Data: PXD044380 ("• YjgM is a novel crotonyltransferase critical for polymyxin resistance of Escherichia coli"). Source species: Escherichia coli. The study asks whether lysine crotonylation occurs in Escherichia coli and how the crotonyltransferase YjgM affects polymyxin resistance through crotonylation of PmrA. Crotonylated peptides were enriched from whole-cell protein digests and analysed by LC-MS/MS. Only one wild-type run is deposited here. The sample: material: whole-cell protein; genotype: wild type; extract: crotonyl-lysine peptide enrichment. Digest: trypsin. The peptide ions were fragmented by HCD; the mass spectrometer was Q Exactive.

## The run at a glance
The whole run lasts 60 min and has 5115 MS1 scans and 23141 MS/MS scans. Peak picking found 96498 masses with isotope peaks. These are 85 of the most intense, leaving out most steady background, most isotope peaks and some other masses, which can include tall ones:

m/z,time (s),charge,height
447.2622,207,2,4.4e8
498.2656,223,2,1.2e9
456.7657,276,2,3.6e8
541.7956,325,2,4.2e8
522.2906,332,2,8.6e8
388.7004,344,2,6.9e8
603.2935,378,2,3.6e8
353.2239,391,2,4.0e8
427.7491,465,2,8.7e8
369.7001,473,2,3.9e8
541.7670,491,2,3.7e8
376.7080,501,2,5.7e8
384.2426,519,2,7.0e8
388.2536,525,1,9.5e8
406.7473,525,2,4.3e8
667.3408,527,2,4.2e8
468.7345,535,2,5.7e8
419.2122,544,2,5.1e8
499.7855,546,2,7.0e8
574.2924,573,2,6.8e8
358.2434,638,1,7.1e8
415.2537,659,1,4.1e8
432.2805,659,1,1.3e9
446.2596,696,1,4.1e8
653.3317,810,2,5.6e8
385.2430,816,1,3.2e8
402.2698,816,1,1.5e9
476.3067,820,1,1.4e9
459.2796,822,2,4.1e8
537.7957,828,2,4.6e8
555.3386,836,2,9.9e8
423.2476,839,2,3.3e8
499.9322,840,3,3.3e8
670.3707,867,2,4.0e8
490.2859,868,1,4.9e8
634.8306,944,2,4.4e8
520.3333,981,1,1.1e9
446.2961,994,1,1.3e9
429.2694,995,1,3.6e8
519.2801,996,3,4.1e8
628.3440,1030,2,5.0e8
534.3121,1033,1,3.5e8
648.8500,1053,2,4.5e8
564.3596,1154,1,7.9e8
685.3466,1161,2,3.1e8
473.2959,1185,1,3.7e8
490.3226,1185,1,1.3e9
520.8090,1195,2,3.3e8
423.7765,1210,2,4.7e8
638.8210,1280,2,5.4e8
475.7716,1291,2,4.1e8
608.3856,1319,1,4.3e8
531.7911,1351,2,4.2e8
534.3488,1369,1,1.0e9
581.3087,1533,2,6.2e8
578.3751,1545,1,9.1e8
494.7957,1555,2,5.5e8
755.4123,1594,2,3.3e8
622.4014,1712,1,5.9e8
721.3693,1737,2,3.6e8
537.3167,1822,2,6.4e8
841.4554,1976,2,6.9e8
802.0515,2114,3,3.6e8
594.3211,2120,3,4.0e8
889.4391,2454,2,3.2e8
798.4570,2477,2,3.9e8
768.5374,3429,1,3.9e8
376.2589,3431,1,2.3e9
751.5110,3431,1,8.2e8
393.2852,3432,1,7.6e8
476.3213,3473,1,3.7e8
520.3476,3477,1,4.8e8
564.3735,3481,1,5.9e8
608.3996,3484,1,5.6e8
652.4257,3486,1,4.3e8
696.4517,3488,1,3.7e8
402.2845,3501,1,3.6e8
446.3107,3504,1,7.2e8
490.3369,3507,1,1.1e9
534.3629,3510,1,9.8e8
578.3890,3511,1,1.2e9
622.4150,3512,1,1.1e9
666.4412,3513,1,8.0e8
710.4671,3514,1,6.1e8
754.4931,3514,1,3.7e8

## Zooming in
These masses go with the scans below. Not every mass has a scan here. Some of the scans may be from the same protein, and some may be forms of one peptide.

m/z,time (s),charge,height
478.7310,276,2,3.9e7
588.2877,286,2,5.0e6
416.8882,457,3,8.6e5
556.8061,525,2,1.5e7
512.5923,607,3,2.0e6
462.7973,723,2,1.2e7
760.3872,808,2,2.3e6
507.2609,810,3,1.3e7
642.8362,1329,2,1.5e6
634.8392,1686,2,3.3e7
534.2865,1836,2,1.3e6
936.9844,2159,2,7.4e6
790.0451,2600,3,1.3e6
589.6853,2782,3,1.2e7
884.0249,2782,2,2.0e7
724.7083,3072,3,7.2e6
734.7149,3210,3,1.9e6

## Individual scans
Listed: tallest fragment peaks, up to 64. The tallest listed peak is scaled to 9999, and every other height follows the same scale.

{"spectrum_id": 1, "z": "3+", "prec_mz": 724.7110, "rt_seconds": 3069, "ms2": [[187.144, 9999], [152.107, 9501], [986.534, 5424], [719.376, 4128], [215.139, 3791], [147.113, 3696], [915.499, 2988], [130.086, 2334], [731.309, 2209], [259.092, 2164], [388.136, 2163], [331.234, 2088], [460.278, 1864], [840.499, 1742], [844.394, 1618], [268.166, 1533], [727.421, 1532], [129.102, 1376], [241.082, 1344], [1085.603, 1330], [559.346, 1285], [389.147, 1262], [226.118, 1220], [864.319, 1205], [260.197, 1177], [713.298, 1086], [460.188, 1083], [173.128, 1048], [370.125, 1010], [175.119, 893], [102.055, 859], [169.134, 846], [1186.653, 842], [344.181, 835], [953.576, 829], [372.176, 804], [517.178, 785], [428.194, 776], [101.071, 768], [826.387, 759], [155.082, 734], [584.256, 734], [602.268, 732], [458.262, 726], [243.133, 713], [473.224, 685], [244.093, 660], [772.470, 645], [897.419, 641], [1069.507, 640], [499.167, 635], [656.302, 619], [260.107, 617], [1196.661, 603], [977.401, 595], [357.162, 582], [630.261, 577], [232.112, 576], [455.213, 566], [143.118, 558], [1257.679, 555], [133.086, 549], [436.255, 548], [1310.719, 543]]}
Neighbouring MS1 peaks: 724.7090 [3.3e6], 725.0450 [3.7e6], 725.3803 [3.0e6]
Ion assignments:
y1 147.113
y2 260.197
y3 331.234
y4 460.278
y5 559.346
y6 719.376
y7 915.499
y8 986.534
y9 1085.603
y10 1186.653
y11 1257.679
b2 215.139
b3 344.181
b4 473.224
b5 602.268
b6 731.309
b7 844.394
y1-H2O 129.102
y1-NH3 130.086
y12-H2O 1310.719
b4-H2O 455.213
b5-H2O 584.256
b6-H2O 713.298
b7-H2O 826.387
b8-H2O 897.419
b10-H2O 1069.507
a2 187.144
int(C[Carbamidomethyl]V-CO) 232.112
int(EE-H2O) 241.082
int(LE) 243.133
int(EE) 259.092
int(C[Carbamidomethyl]V) 260.107
int(AK[Crotonyl]) 268.166
int(K[Crotonyl]C[Carbamidomethyl]) 357.162
int(EEE-H2O) 370.125
int(LEE) 372.176
int(EEE) 388.136
int(C[Carbamidomethyl]VE) 389.147
int(AK[Crotonyl]C[Carbamidomethyl]) 428.194
int(C[Carbamidomethyl]VEA) 460.188
int(EEEE) 517.178
immonium E 102.055
Potential peptides: {"TLEEEEIAATVAK[Crotonyl]C[Carbamidomethyl]VEALK": "99%"}
Source protein: Phenylalanine--tRNA ligase beta subunit (pheT, P07395)

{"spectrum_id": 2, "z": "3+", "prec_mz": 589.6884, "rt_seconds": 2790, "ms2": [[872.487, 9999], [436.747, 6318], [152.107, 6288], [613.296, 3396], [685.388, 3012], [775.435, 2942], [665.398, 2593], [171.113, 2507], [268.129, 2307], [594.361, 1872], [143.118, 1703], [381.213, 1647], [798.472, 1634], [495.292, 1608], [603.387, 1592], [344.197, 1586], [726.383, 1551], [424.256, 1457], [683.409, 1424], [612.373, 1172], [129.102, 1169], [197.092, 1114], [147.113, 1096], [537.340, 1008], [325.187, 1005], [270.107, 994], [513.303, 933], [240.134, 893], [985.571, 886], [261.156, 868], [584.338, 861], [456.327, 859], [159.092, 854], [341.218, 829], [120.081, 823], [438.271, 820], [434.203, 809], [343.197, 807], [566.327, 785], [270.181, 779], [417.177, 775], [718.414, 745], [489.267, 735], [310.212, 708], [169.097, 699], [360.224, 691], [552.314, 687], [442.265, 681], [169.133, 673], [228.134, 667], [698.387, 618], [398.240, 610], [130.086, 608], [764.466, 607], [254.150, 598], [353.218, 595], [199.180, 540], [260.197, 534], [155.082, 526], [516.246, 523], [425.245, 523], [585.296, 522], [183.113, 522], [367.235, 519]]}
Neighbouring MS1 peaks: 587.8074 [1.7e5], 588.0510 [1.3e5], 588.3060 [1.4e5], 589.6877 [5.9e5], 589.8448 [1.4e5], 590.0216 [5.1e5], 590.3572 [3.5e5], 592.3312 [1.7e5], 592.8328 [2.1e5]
Ion assignments:
y1 147.113
y2 260.197
y4 603.387
y5 718.414
y6 775.435
y7 872.487
y7²⁺ 436.747
y8 985.571
b2 171.113
b3 270.181
b4 341.218
b5 442.265
b7 612.373
b8 683.409
y1-H2O 129.102
y1-NH3 130.086
b5-H2O 424.256
b6-H2O 537.340
b7-H2O 594.361
b8-H2O 665.398
b9-H2O 764.466
a2 143.118
int(PG) 155.082
int(GAV) 228.134
int(PGD) 270.107
int(K[Crotonyl]I) 310.212
int(AVAT) 343.197
int(FK[Crotonyl]) 344.197
int(VLPG) 367.235
int(PGDF) 417.177
int(GDFK[Crotonyl]) 516.246
int(PGDFK[Crotonyl]) 613.296
int(PGDFK[Crotonyl]I) 726.383
immonium F 120.081
Potential peptides: {"VAVATIGAVLPGDFK[Crotonyl]IK": "99%"}
Source protein: Phenylalanine--tRNA ligase beta subunit (pheT, P07395)

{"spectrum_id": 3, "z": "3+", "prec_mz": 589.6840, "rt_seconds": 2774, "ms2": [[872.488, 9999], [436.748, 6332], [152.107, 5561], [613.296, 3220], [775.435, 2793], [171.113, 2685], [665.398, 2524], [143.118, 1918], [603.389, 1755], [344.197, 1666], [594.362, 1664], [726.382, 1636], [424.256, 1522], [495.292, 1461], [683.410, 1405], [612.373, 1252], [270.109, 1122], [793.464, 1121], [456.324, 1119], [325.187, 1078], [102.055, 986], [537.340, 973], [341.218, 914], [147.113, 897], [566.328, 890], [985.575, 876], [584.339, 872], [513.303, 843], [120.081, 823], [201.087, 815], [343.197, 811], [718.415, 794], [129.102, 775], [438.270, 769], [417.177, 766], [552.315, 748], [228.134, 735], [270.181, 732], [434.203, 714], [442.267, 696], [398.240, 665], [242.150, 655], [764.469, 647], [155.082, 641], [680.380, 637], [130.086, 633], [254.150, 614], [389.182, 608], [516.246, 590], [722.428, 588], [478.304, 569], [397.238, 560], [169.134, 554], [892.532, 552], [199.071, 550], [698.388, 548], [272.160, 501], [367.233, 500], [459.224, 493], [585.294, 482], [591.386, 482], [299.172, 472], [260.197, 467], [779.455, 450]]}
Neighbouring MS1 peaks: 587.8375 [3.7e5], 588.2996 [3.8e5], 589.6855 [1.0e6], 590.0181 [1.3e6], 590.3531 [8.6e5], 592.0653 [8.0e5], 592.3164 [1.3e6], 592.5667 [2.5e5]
Same precursor as scan 2 and at about the same time. Shared peaks include that scan's y1, y2, y4, y5, y6, y7, y7²⁺ and y8.
Ion assignments:
y1 147.113
y2 260.197
y4 603.389
y5 718.415
y6 775.435
y7 872.488
y7²⁺ 436.748
y8 985.575
b2 171.113
b3 270.181
b4 341.218
b5 442.267
b7 612.373
b8 683.410
y1-H2O 129.102
y1-NH3 130.086
b5-H2O 424.256
b6-H2O 537.340
b7-H2O 594.362
b8-H2O 665.398
b9-H2O 764.469
a2 143.118
int(PG) 155.082
int(GAV) 228.134
int(AVA) 242.150
int(VAT-H2O) 254.150
int(PGD) 270.109
int(VAT) 272.160
int(AVAT) 343.197
int(FK[Crotonyl]) 344.197
int(VLPG) 367.233
int(PGDF) 417.177
int(DFK[Crotonyl]) 459.224
int(GDFK[Crotonyl]) 516.246
int(PGDFK[Crotonyl]) 613.296
int(PGDFK[Crotonyl]I) 726.382
immonium F 120.081
Potential peptides: {"VAVATIGAVLPGDFK[Crotonyl]IK": "99%"}
Source protein: Phenylalanine--tRNA ligase beta subunit (pheT, P07395)

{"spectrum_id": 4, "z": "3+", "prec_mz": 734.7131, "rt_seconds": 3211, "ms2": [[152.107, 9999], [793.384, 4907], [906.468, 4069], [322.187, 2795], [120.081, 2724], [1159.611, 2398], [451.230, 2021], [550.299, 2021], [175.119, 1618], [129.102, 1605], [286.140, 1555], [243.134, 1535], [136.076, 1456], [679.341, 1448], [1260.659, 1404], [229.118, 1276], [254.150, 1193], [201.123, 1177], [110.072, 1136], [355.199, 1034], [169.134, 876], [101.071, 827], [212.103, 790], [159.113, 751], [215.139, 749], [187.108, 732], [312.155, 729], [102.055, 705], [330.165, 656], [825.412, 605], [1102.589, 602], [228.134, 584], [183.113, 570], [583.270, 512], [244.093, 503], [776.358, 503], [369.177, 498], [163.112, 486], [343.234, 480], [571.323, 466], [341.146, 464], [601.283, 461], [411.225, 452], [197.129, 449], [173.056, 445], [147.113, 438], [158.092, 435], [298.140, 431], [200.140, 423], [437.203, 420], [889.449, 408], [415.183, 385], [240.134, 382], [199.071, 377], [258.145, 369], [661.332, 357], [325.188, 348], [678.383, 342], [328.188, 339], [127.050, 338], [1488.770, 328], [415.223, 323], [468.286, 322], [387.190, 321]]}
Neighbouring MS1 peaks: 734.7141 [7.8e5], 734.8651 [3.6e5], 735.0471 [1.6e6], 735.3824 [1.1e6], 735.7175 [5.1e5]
Ion assignments:
y1 175.119
y2 322.187
y3 451.230
y4 550.299
y5 679.341
y6 793.384
y7 906.468
y8 1102.589
y9 1159.611
y10 1260.659
y12 1488.770
b2 173.056
b3 286.140
b4 415.183
b6 601.283
y1-NH3 158.092
y5-H2O 661.332
y6-NH3 776.358
y7-NH3 889.449
b6-H2O 583.270
a3 258.145
a4 387.190
int(SV-CO) 159.113
int(SV) 187.108
int(LT-H2O) 197.129
int(LN-CO) 200.140
int(DL-CO) 201.123
int(LT) 215.139
int(LN) 228.134
int(DL) 229.118
int(LE) 243.134
int(NE) 244.093
int(GK[Crotonyl]) 254.150
int(LES-H2O) 312.155
int(VLD) 328.188
int(LES) 330.165
int(TGK[Crotonyl]) 355.199
immonium E 102.055
immonium F 120.081
Potential peptides: {"GDLESVLDLTGK[Crotonyl]LNEVEFR": "99%"}
Source protein: Phenylalanine--tRNA ligase beta subunit (pheT, P07395)

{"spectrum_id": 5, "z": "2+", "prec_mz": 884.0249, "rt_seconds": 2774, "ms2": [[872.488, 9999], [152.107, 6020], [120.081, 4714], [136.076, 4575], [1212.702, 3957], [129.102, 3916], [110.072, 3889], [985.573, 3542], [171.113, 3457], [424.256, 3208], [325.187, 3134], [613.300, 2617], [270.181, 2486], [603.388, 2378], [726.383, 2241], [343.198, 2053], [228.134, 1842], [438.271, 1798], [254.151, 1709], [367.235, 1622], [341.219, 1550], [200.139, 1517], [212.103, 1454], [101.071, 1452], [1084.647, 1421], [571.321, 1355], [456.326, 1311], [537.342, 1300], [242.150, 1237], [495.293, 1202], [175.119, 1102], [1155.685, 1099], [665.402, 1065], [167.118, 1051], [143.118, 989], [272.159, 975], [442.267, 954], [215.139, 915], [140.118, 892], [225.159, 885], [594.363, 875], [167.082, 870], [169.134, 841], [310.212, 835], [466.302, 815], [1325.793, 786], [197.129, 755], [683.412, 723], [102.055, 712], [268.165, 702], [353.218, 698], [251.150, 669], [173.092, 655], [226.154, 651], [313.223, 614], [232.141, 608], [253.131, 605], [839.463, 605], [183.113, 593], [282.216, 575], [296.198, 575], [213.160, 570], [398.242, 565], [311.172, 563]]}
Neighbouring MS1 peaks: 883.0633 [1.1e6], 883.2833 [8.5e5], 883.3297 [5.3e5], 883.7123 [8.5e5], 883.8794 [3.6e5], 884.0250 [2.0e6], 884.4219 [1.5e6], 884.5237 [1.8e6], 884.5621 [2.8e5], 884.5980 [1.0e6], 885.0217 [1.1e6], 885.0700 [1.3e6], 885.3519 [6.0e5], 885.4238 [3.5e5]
The same neutral mass as scan 3, at another charge and at about the same time. The peaks in common include that scan's b2, b3, b4, b5, b8, y4, y7 and y8.
Ion assignments:
y3 456.326
y4 603.388
y7 872.488
y8 985.573
y9 1084.647
y10 1155.685
y11 1212.702
y12 1325.793
b2 171.113
b3 270.181
b4 341.219
b5 442.267
b8 683.412
y1-H2O 129.102
b5-H2O 424.256
b6-H2O 537.342
b7-H2O 594.363
b8-H2O 665.402
a2 143.118
a4 313.223
int(AT) 173.092
int(TI-H2O) 197.129
int(VL) 213.160
int(TI) 215.139
int(GAV) 228.134
int(AVA) 242.150
int(VAT-H2O) 254.151
int(LPG) 268.165
int(VAT) 272.159
int(K[Crotonyl]I-CO) 282.216
int(K[Crotonyl]I) 310.212
int(AVAT) 343.198
int(VLPG) 367.235
int(PGDFK[Crotonyl]) 613.300
int(PGDFK[Crotonyl]I) 726.383
immonium F 120.081
Potential peptides: {"VAVATIGAVLPGDFK[Crotonyl]IK": "90%", "VAVATIGAVLPGDFKIK[Crotonyl]": "10%"}
Source protein: Phenylalanine--tRNA ligase beta subunit (pheT, P07395)

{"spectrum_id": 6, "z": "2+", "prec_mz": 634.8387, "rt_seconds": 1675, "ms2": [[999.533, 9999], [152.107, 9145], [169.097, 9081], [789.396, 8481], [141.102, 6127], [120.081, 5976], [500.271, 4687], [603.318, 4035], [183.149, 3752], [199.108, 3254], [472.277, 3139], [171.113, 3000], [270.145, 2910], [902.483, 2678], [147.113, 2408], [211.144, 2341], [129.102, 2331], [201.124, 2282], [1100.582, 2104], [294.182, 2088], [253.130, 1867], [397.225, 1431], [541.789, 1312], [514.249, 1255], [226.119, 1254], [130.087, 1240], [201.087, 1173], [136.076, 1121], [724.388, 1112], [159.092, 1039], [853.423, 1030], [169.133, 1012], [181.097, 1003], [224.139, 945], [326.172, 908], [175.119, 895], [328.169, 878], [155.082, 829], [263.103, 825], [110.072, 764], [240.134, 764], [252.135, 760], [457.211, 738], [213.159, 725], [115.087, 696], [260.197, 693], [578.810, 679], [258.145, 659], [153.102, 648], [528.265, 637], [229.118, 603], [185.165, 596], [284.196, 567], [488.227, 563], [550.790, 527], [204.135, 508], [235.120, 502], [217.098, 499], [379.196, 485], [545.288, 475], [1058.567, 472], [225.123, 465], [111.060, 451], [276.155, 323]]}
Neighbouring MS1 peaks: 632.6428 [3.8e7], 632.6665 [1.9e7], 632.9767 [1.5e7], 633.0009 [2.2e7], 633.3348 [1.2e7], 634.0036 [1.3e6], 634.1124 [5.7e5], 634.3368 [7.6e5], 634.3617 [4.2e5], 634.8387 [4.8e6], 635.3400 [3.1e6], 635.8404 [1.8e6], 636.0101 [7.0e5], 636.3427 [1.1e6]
Ion assignments:
y1 147.113
y2 276.155
y3 472.277
y4 603.318
y5 789.396
y6 902.483
y7 999.533
y7²⁺ 500.271
y8 1100.582
y8²⁺ 550.790
b2 169.097
b3 270.145
y1-H2O 129.102
y1-NH3 130.087
y2-H2O 258.145
y8-H2O²⁺ 541.789
b3-H2O 252.135
a2 141.102
int(PT-CO) 171.113
int(PT-H2O) 181.097
int(PL-CO) 183.149
int(PT) 199.108
int(PL) 211.144
int(K[Crotonyl]E) 326.172
int(MK[Crotonyl]) 328.169
int(PLW) 397.225
int(MK[Crotonyl]E) 457.211
int(WMK[Crotonyl]) 514.249
int(PLWM) 528.265
int(PLWMK[Crotonyl]) 724.388
int(PLWMK[Crotonyl]E) 853.423
immonium W 159.092
Potential peptides: {"APTPLWMK[Crotonyl]EK": "99%"}
Source protein: Phenylalanine--tRNA ligase beta subunit (pheT, P07395)

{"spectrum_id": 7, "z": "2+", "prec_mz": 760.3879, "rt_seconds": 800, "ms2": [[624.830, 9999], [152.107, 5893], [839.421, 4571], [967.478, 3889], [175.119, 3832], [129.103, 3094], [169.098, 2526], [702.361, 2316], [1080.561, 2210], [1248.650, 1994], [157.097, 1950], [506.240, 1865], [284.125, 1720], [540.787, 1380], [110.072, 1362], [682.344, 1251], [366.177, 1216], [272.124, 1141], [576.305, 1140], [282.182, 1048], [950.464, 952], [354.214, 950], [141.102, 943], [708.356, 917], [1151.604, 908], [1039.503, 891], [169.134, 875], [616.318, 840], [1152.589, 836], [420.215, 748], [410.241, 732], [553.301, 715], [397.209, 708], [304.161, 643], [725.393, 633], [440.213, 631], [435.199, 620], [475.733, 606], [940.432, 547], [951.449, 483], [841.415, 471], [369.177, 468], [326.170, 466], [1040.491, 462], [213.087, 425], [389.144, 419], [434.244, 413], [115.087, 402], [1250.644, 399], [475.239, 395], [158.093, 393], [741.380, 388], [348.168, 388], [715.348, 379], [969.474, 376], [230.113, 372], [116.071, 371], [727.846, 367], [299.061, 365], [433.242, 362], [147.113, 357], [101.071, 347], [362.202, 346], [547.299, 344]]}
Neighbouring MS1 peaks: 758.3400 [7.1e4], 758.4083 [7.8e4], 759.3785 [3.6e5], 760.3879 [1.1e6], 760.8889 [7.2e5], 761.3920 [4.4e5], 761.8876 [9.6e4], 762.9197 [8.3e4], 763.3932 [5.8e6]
Ion assignments:
y1 175.119
y2 304.161
y3 435.199
y4 506.240
y5 702.361
y6 839.421
y6²⁺ 420.215
y7 967.478
y8 1080.561
y8²⁺ 540.787
y9 1151.604
y9²⁺ 576.305
y10 1248.650
y10²⁺ 624.830
y11²⁺ 682.344
b2 157.097
b3 272.124
b4 369.177
b5 440.213
b6 553.301
y1-NH3 158.093
y7-NH3 950.464
y7-H2O²⁺ 475.239
y7-NH3²⁺ 475.733
y10-NH3²⁺ 616.318
a2 129.103
int(PA-CO) 141.102
int(PA) 169.098
int(DP) 213.087
int(PAL) 282.182
int(DPA) 284.125
int(DPAL) 397.209
int(PALQ) 410.241
int(PALQH) 547.299
immonium Q 101.071
immonium H 110.072
Potential peptides: {"GVDPALQHK[Crotonyl]AMER": "99%"}
Source protein: Phenylalanine--tRNA ligase beta subunit (pheT, P07395)

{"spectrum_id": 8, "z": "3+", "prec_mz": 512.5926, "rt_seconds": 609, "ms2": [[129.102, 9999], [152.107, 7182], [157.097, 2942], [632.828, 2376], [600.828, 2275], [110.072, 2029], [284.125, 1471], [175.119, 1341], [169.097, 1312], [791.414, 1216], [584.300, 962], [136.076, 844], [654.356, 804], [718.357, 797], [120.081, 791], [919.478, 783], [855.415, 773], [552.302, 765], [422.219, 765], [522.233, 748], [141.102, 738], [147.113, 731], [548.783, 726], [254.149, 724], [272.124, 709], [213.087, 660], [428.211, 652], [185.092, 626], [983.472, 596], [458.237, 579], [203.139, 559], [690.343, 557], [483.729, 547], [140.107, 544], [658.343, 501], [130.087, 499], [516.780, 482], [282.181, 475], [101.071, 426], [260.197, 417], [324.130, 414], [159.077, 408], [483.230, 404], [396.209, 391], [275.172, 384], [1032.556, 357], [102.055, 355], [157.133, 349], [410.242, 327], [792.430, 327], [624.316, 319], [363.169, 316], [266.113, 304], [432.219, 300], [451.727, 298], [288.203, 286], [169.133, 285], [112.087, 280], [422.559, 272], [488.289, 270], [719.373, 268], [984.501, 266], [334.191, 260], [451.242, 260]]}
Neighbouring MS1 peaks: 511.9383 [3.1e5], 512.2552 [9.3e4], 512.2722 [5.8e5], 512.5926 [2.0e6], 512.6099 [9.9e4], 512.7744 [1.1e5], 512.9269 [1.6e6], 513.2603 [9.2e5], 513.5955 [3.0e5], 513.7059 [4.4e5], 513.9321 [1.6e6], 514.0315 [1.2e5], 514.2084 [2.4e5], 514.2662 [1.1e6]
Against scan 7, the neutral mass is about 15.99 Da heavier. Shared peaks include scan 7's b2, b3 and y1. Moved by the same mass, divided by the ion's charge: that scan's y4 to 522.233, y5 to 718.357, y6 to 855.415, y6²⁺ to 428.211, y7 to 983.472.
Ion assignments:
y1 175.119
y4 522.233
y5 718.357
y6 855.415
y6²⁺ 428.211
y7 983.472
y8²⁺ 548.783
y9²⁺ 584.300
y10²⁺ 632.828
y10³⁺ 422.219
y11²⁺ 690.343
b2 157.097
b3 272.124
y4-CH4SO 458.237
y5-CH4SO 654.356
y6-CH4SO 791.414
y6-CH4SO²⁺ 396.209
y7-CH4SO 919.478
y7-H2O²⁺ 483.230
y7-NH3²⁺ 483.729
y8-CH4SO 1032.556
y8-CH4SO²⁺ 516.780
y9-CH4SO²⁺ 552.302
y10-CH4SO²⁺ 600.828
y10-NH3²⁺ 624.316
y11-CH4SO²⁺ 658.343
a2 129.102
int(PA-CO) 141.102
int(PA) 169.097
int(DP-CO) 185.092
int(DP) 213.087
int(PAL) 282.181
int(DPA) 284.125
int(HK[Crotonyl]) 334.191
int(PALQ) 410.242
immonium Q 101.071
immonium E 102.055
immonium H 110.072
immonium R-NH3 112.087
Potential peptides: {"GVDPALQHK[Crotonyl]AM[Oxidation]ER": "99%"}
Source protein: Phenylalanine--tRNA ligase beta subunit (pheT, P07395)

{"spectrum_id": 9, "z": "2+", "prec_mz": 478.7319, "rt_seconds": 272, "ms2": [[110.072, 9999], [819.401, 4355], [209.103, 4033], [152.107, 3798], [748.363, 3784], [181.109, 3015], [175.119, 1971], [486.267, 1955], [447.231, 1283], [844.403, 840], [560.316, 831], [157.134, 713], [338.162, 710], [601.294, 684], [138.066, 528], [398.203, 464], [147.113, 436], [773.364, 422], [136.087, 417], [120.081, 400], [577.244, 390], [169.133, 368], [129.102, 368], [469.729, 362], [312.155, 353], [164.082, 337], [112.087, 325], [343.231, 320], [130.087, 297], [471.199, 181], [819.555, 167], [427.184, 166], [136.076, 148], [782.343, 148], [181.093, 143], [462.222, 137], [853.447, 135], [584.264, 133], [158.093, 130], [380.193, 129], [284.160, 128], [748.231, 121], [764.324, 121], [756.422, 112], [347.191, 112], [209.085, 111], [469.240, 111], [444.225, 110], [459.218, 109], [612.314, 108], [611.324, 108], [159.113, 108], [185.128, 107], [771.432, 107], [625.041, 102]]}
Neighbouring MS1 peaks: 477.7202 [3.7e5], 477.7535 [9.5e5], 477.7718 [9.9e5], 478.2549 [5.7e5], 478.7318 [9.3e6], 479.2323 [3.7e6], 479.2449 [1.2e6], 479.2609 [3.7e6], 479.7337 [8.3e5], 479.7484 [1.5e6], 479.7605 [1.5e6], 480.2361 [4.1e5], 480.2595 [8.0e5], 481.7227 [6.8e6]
Ion assignments:
y1 175.119
y3 486.267
y4 601.294
y5 748.363
y6 819.401
b2 209.103
b4 471.199
b6 782.343
y1-NH3 158.093
y3-NH3 469.240
y4-NH3 584.264
b3-H2O 338.162
a2 181.109
precursor-H2O²⁺ 469.729
int(DK[Crotonyl]-CO) 284.160
int(DK[Crotonyl]) 312.155
int(DK[Crotonyl]D) 427.184
immonium H 110.072
immonium R-NH3 112.087
immonium F 120.081
Potential peptides: {"HAFDK[Crotonyl]DR": "90%"}
Source protein: Phenylalanine--tRNA ligase beta subunit (pheT, P07395)

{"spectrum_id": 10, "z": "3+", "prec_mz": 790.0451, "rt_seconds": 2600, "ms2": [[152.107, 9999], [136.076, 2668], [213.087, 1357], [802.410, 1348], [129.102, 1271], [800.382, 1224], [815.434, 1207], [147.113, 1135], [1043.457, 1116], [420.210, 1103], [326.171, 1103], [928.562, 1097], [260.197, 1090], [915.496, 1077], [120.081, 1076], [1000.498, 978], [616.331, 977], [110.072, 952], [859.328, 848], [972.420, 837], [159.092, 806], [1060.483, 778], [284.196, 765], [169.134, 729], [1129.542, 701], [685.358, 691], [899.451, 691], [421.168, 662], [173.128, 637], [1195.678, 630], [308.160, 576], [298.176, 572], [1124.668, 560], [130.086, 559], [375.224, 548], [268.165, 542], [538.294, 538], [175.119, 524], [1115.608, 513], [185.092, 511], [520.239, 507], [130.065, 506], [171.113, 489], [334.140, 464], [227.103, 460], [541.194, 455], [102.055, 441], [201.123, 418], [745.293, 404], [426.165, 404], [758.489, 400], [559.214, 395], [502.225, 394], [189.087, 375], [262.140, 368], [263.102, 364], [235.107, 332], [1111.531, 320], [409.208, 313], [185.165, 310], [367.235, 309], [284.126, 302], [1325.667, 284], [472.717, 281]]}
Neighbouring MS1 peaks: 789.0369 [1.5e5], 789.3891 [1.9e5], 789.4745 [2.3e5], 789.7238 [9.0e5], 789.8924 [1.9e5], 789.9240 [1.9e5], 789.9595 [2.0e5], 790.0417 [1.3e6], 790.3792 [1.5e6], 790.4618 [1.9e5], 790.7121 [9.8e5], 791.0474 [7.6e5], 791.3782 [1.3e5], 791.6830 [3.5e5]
Ion assignments:
y1 147.113
y2 260.197
y3 375.224
y5 685.358
y6 800.382
y7 899.451
y8 1000.498
y9 1129.542
y10 1325.667
b4 559.214
b5 745.293
b7 972.420
b8 1043.457
y1-H2O 129.102
y1-NH3 130.086
y9-H2O 1111.531
b6-H2O²⁺ 421.168
int(DFY) 426.165
int(DFYD) 541.194
immonium E 102.055
immonium H 110.072
immonium F 120.081
immonium Y 136.076
immonium W 159.092
Potential peptides: {"YEEHWNLAK[Crotonyl]ETVDFYDLK": "99%"}
Source protein: Phenylalanine--tRNA ligase beta subunit (pheT, P07395)

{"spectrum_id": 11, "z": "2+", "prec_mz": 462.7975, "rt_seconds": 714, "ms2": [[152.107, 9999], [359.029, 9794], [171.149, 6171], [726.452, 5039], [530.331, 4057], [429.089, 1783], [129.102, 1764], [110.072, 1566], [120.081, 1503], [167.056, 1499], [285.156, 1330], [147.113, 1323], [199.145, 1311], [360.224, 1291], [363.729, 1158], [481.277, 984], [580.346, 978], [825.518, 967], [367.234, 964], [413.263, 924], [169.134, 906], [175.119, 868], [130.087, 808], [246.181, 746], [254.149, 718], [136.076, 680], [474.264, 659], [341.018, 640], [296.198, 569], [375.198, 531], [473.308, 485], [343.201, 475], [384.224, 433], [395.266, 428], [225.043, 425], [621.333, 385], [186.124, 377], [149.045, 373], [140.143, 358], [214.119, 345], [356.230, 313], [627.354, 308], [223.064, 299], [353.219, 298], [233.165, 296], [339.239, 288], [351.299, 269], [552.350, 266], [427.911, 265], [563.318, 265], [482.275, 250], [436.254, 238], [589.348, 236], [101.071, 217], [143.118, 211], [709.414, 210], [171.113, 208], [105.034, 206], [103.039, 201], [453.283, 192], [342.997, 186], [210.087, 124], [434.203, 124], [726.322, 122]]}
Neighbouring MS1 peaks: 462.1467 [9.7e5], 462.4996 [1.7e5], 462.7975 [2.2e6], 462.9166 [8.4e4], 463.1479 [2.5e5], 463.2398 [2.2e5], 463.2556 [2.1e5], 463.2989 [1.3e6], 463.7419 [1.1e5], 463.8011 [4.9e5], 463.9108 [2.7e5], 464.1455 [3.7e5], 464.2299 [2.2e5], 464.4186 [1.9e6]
Ion assignments:
y1 147.113
y2 246.181
y3 360.224
y4 473.308
y5 530.331
y6 726.452
y6²⁺ 363.729
y7 825.518
y7²⁺ 413.263
b2 199.145
b3 395.266
y1-H2O 129.102
y1-NH3 130.087
y3-NH3 343.201
a2 171.149
int(GIN) 285.156
int(VK[Crotonyl]G) 353.219
int(K[Crotonyl]GI) 367.234
int(GINV) 384.224
int(K[Crotonyl]GIN) 481.277
Potential peptides: {"VVK[Crotonyl]GINVK": "99%"}
Source protein: Phenylalanine--tRNA ligase beta subunit (pheT, P07395)

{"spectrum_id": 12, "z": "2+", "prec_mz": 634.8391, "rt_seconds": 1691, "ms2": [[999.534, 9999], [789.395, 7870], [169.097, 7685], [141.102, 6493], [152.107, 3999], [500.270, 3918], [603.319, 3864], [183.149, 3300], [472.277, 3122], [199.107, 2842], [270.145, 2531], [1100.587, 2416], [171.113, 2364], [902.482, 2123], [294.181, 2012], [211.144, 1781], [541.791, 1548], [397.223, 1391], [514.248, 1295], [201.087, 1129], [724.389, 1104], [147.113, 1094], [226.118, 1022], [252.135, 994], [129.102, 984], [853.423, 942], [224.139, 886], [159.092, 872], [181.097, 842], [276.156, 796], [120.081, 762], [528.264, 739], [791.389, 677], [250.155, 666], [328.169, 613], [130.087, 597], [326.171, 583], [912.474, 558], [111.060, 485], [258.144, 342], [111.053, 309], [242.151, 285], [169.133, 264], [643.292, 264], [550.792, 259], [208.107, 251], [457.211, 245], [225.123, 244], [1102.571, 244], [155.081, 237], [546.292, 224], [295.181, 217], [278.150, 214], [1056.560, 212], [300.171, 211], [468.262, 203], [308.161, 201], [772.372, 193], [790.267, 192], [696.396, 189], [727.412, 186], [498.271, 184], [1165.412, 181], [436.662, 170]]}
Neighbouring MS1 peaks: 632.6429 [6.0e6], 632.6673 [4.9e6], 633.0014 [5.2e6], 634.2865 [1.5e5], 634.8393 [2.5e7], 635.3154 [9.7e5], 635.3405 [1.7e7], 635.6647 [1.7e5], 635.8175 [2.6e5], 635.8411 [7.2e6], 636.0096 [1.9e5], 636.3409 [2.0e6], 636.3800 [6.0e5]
The same precursor as scan 6 and at about the same time. Shared peaks include scan 6's y3, y4, y5, y6, y7, y7²⁺, y8 and y8²⁺.
Ion assignments:
y1 147.113
y2 276.156
y3 472.277
y4 603.319
y5 789.395
y6 902.482
y7 999.534
y7²⁺ 500.270
y8 1100.587
y8²⁺ 550.792
b2 169.097
b3 270.145
y1-H2O 129.102
y1-NH3 130.087
y2-H2O 258.144
y5-NH3 772.372
y8-H2O²⁺ 541.791
b3-H2O 252.135
a2 141.102
a3 242.151
int(PT-CO) 171.113
int(PT-H2O) 181.097
int(PL-CO) 183.149
int(PT) 199.107
int(PL) 211.144
int(LW) 300.171
int(K[Crotonyl]E-H2O) 308.161
int(K[Crotonyl]E) 326.171
int(MK[Crotonyl]) 328.169
int(PLW) 397.223
int(MK[Crotonyl]E) 457.211
int(TPLW) 498.271
int(WMK[Crotonyl]) 514.248
int(PLWM) 528.264
int(WMK[Crotonyl]E) 643.292
int(PLWMK[Crotonyl]) 724.389
int(PLWMK[Crotonyl]E) 853.423
immonium W 159.092
Potential peptides: {"APTPLWMK[Crotonyl]EK": "99%"}
Source protein: Phenylalanine--tRNA ligase beta subunit (pheT, P07395)

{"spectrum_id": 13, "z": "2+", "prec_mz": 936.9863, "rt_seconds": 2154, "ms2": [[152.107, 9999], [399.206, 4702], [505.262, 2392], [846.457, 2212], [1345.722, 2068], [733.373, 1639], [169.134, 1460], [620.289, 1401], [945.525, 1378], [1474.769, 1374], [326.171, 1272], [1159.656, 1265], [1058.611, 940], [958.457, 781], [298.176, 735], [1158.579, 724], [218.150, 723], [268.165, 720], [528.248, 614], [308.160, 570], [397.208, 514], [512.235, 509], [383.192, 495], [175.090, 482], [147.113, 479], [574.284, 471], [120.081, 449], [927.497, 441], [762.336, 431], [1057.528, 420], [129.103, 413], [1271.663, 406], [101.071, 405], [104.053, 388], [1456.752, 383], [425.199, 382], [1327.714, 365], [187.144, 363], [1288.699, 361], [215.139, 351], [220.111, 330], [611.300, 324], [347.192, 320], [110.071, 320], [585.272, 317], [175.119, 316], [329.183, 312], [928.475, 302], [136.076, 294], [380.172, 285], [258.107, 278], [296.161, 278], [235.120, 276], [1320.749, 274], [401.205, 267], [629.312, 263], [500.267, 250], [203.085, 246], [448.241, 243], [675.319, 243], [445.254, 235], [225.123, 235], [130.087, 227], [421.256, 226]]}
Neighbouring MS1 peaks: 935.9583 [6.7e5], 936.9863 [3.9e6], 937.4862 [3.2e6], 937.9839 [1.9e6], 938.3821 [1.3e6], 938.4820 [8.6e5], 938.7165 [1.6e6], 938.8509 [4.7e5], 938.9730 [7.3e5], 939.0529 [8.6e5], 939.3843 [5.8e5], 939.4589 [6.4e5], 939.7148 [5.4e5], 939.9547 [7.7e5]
Ion assignments:
y1 147.113
y2 218.150
y3 347.192
y4 448.241
y5 505.262
y6 620.289
y7 733.373
y8 846.457
y9 945.525
y10 1058.611
y11 1159.656
y12 1288.699
y13 1345.722
y14 1474.769
b2 203.085
b3 399.206
b4 528.248
b5 585.272
y1-H2O 129.103
y1-NH3 130.087
y3-H2O 329.183
y12-NH3 1271.663
y13-H2O 1327.714
y14-H2O 1456.752
a2 175.090
precursor-NH3²⁺ 928.475
int(TL-CO) 187.144
int(TL) 215.139
int(AK[Crotonyl]) 268.165
int(K[Crotonyl]E-CO) 298.176
int(K[Crotonyl]E-H2O) 308.160
int(K[Crotonyl]E) 326.171
int(K[Crotonyl]EG) 383.192
int(AK[Crotonyl]E) 397.208
int(GETL) 401.205
int(K[Crotonyl]EGE) 512.235
immonium M 104.053
Potential peptides: {"MAK[Crotonyl]EGETLVLLDGTEAK": "99%"}
Source protein: Phenylalanine--tRNA ligase beta subunit (pheT, P07395)

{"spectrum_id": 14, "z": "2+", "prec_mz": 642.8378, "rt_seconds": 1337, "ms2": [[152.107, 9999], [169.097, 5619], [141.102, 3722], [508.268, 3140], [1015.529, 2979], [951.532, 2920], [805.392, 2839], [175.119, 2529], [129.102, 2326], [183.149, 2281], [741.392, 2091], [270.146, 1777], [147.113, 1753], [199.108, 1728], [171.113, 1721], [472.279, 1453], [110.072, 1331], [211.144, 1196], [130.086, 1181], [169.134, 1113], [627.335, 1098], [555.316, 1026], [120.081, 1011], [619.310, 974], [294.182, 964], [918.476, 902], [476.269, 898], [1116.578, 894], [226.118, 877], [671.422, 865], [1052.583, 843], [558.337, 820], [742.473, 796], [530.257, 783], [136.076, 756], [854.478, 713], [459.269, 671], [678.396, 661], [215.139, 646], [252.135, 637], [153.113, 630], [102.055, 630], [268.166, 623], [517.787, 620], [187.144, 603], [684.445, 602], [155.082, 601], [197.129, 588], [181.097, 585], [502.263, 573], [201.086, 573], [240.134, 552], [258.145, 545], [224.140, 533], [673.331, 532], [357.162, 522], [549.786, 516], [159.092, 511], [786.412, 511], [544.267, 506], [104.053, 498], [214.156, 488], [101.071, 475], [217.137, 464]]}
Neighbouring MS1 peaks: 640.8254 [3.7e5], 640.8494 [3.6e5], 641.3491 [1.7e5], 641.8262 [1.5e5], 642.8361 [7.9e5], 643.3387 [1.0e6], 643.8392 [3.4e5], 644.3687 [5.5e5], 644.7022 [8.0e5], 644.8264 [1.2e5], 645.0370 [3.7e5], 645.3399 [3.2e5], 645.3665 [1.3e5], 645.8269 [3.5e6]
Compared with scan 12, the neutral mass is about 16.00 Da heavier. Recurring here: that scan's b2, b3, y1 and y3. Shifted by that mass, divided by the ion's charge: that scan's y4 to 619.310, y5 to 805.392, y6 to 918.476, y7 to 1015.529, y7²⁺ to 508.268.
Ion assignments:
y1 147.113
y3 472.279
y4 619.310
y5 805.392
y6 918.476
y7 1015.529
y7²⁺ 508.268
y8 1116.578
b2 169.097
b3 270.146
y1-H2O 129.102
y1-NH3 130.086
y2-H2O 258.145
y4-CH4SO 555.316
y5-CH4SO 741.392
y6-CH4SO 854.478
y7-CH4SO 951.532
y7-CH4SO²⁺ 476.269
y8-CH4SO 1052.583
y8-H2O²⁺ 549.786
b3-H2O 252.135
a2 141.102
immonium E 102.055
immonium M 104.053
immonium W 159.092
Potential peptides: {"APTPLWM[Oxidation]K[Crotonyl]EK": "99%"}
Source protein: Phenylalanine--tRNA ligase beta subunit (pheT, P07395)

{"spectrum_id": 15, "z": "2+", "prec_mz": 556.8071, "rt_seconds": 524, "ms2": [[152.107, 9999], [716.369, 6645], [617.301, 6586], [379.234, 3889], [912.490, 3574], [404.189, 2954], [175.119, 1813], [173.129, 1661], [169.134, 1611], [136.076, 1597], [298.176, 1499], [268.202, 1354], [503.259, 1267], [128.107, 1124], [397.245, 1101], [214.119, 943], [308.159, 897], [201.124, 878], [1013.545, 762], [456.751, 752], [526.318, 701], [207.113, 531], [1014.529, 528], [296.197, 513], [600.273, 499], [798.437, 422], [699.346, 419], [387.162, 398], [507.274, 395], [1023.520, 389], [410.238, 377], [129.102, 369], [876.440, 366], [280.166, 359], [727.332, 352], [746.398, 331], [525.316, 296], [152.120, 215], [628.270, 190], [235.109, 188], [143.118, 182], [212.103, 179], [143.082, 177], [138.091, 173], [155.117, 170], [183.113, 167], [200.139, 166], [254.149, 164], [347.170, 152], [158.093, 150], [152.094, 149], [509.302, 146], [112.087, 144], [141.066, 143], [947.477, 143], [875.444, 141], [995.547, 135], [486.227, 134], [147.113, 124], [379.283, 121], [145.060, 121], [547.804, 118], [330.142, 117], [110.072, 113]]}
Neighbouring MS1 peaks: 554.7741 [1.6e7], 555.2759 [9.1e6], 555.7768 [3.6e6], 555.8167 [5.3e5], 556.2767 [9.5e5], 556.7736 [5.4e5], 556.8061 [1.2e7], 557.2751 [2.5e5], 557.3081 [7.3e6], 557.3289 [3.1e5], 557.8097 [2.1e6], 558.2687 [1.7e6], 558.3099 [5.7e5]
Ion assignments:
y1 175.119
y3 347.170
y4 404.189
y5 503.259
y6 617.301
y7 716.369
y8 912.490
y8²⁺ 456.751
y9 1013.545
y9²⁺ 507.274
b2 201.124
b3 397.245
y1-NH3 158.093
y3-NH3 330.142
y4-NH3 387.162
y5-NH3 486.227
y6-NH3 600.273
y7-NH3 699.346
b2-H2O 183.113
b3-H2O 379.234
a2 173.129
precursor-H2O²⁺ 547.804
int(VN) 214.119
int(K[Crotonyl]V-CO) 268.202
int(TK[Crotonyl]-H2O) 280.166
int(K[Crotonyl]V) 296.197
int(TK[Crotonyl]) 298.176
int(K[Crotonyl]VN) 410.238
immonium R-NH3 112.087
Potential peptides: {"VTK[Crotonyl]VNVGGDR": "99%"}
Source protein: Phenylalanine--tRNA ligase beta subunit (pheT, P07395)

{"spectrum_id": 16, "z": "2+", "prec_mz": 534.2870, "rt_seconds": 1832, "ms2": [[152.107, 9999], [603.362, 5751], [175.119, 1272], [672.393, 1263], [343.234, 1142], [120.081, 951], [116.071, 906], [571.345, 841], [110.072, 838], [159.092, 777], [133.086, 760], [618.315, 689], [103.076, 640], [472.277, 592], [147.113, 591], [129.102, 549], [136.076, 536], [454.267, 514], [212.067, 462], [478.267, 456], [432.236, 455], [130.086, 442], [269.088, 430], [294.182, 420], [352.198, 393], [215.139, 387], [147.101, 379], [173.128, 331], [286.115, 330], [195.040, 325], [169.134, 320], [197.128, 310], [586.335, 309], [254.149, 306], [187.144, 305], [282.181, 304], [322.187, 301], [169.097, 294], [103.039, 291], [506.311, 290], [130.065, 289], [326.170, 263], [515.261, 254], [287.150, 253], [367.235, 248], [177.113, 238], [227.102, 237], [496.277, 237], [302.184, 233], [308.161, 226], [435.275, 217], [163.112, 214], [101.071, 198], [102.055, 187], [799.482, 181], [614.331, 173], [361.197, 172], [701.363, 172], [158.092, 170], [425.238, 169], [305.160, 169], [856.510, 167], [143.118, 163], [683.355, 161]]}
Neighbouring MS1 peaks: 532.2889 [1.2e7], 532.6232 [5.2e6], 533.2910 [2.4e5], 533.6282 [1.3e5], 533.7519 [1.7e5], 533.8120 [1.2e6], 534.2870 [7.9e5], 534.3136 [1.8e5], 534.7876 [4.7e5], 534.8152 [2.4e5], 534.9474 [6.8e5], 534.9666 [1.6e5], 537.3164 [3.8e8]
Ion assignments: no assignments
Potential peptides: no peptide assigned

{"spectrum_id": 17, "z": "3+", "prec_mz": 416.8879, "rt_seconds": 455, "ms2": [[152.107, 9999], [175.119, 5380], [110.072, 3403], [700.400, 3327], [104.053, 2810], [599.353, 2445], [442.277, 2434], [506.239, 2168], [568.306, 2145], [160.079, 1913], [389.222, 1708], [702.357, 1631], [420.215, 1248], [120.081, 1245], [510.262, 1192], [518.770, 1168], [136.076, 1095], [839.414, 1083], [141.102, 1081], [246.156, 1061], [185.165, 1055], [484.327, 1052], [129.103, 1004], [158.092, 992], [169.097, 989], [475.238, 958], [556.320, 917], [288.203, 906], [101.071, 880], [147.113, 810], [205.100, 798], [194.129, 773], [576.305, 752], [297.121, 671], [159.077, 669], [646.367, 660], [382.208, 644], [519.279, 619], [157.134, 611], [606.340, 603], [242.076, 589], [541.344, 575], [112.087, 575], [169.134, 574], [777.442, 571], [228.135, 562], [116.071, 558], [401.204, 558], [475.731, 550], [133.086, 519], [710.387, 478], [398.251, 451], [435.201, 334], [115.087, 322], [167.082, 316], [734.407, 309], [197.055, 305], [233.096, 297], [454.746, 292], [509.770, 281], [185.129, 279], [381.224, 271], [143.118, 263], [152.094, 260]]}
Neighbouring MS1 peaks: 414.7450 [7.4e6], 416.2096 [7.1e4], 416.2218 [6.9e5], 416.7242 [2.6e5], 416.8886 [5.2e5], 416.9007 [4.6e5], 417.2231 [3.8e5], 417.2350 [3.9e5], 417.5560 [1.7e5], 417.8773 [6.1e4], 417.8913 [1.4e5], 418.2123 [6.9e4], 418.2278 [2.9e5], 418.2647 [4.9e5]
Relative to scan 7, the neutral mass is about 271.12 Da lighter. The peaks in common include that scan's y1, y3, y4, y5, y6, y6²⁺ and y9²⁺. Moved by the same mass: scan 7's b5 to 169.097 (b2 here).
Ion assignments:
y1 175.119
y3 435.201
y4 506.239
y5 702.357
y6 839.414
y6²⁺ 420.215
y9²⁺ 576.305
b2 169.097
y1-NH3 158.092
y7-H2O²⁺ 475.238
y7-NH3²⁺ 475.731
a2 141.102
immonium Q 101.071
immonium M 104.053
immonium H 110.072
immonium R-NH3 112.087
Potential peptides: {"PALQHK[Crotonyl]AMER": "90%"}
Source protein: Phenylalanine--tRNA ligase beta subunit (pheT, P07395)

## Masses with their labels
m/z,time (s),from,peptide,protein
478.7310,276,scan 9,HAFDK[Crotonyl]DR,pheT
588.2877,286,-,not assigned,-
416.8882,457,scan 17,PALQHK[Crotonyl]AMER,pheT
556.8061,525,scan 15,VTK[Crotonyl]VNVGGDR,pheT
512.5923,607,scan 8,GVDPALQHK[Crotonyl]AM[Oxidation]ER,pheT
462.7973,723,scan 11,VVK[Crotonyl]GINVK,pheT
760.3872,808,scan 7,GVDPALQHK[Crotonyl]AMER,pheT
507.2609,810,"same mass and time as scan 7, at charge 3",GVDPALQHK[Crotonyl]AMER,pheT
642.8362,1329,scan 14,APTPLWM[Oxidation]K[Crotonyl]EK,pheT
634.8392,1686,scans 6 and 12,APTPLWMK[Crotonyl]EK,pheT
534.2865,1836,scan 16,not assigned,-
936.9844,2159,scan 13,MAK[Crotonyl]EGETLVLLDGTEAK,pheT
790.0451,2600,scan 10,YEEHWNLAK[Crotonyl]ETVDFYDLK,pheT
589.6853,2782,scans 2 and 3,VAVATIGAVLPGDFK[Crotonyl]IK,pheT
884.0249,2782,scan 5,VAVATIGAVLPGDFK[Crotonyl]IK (site uncertain),pheT
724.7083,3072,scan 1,TLEEEEIAATVAK[Crotonyl]C[Carbamidomethyl]VEALK,pheT
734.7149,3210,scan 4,GDLESVLDLTGK[Crotonyl]LNEVEFR,pheT

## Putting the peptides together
- Scans 1, 2, 3, 4, 5, 6, 7, 8, 9, 10, 11, 12, 13, 14, 15 and 17: 11 peptides of Phenylalanine--tRNA ligase beta subunit (pheT, P07395). These scans cover residues 64-73, 90-106, 220-237, 265-271, 280-296, 363-375, 601-637 and 768-786 of its 795 residues.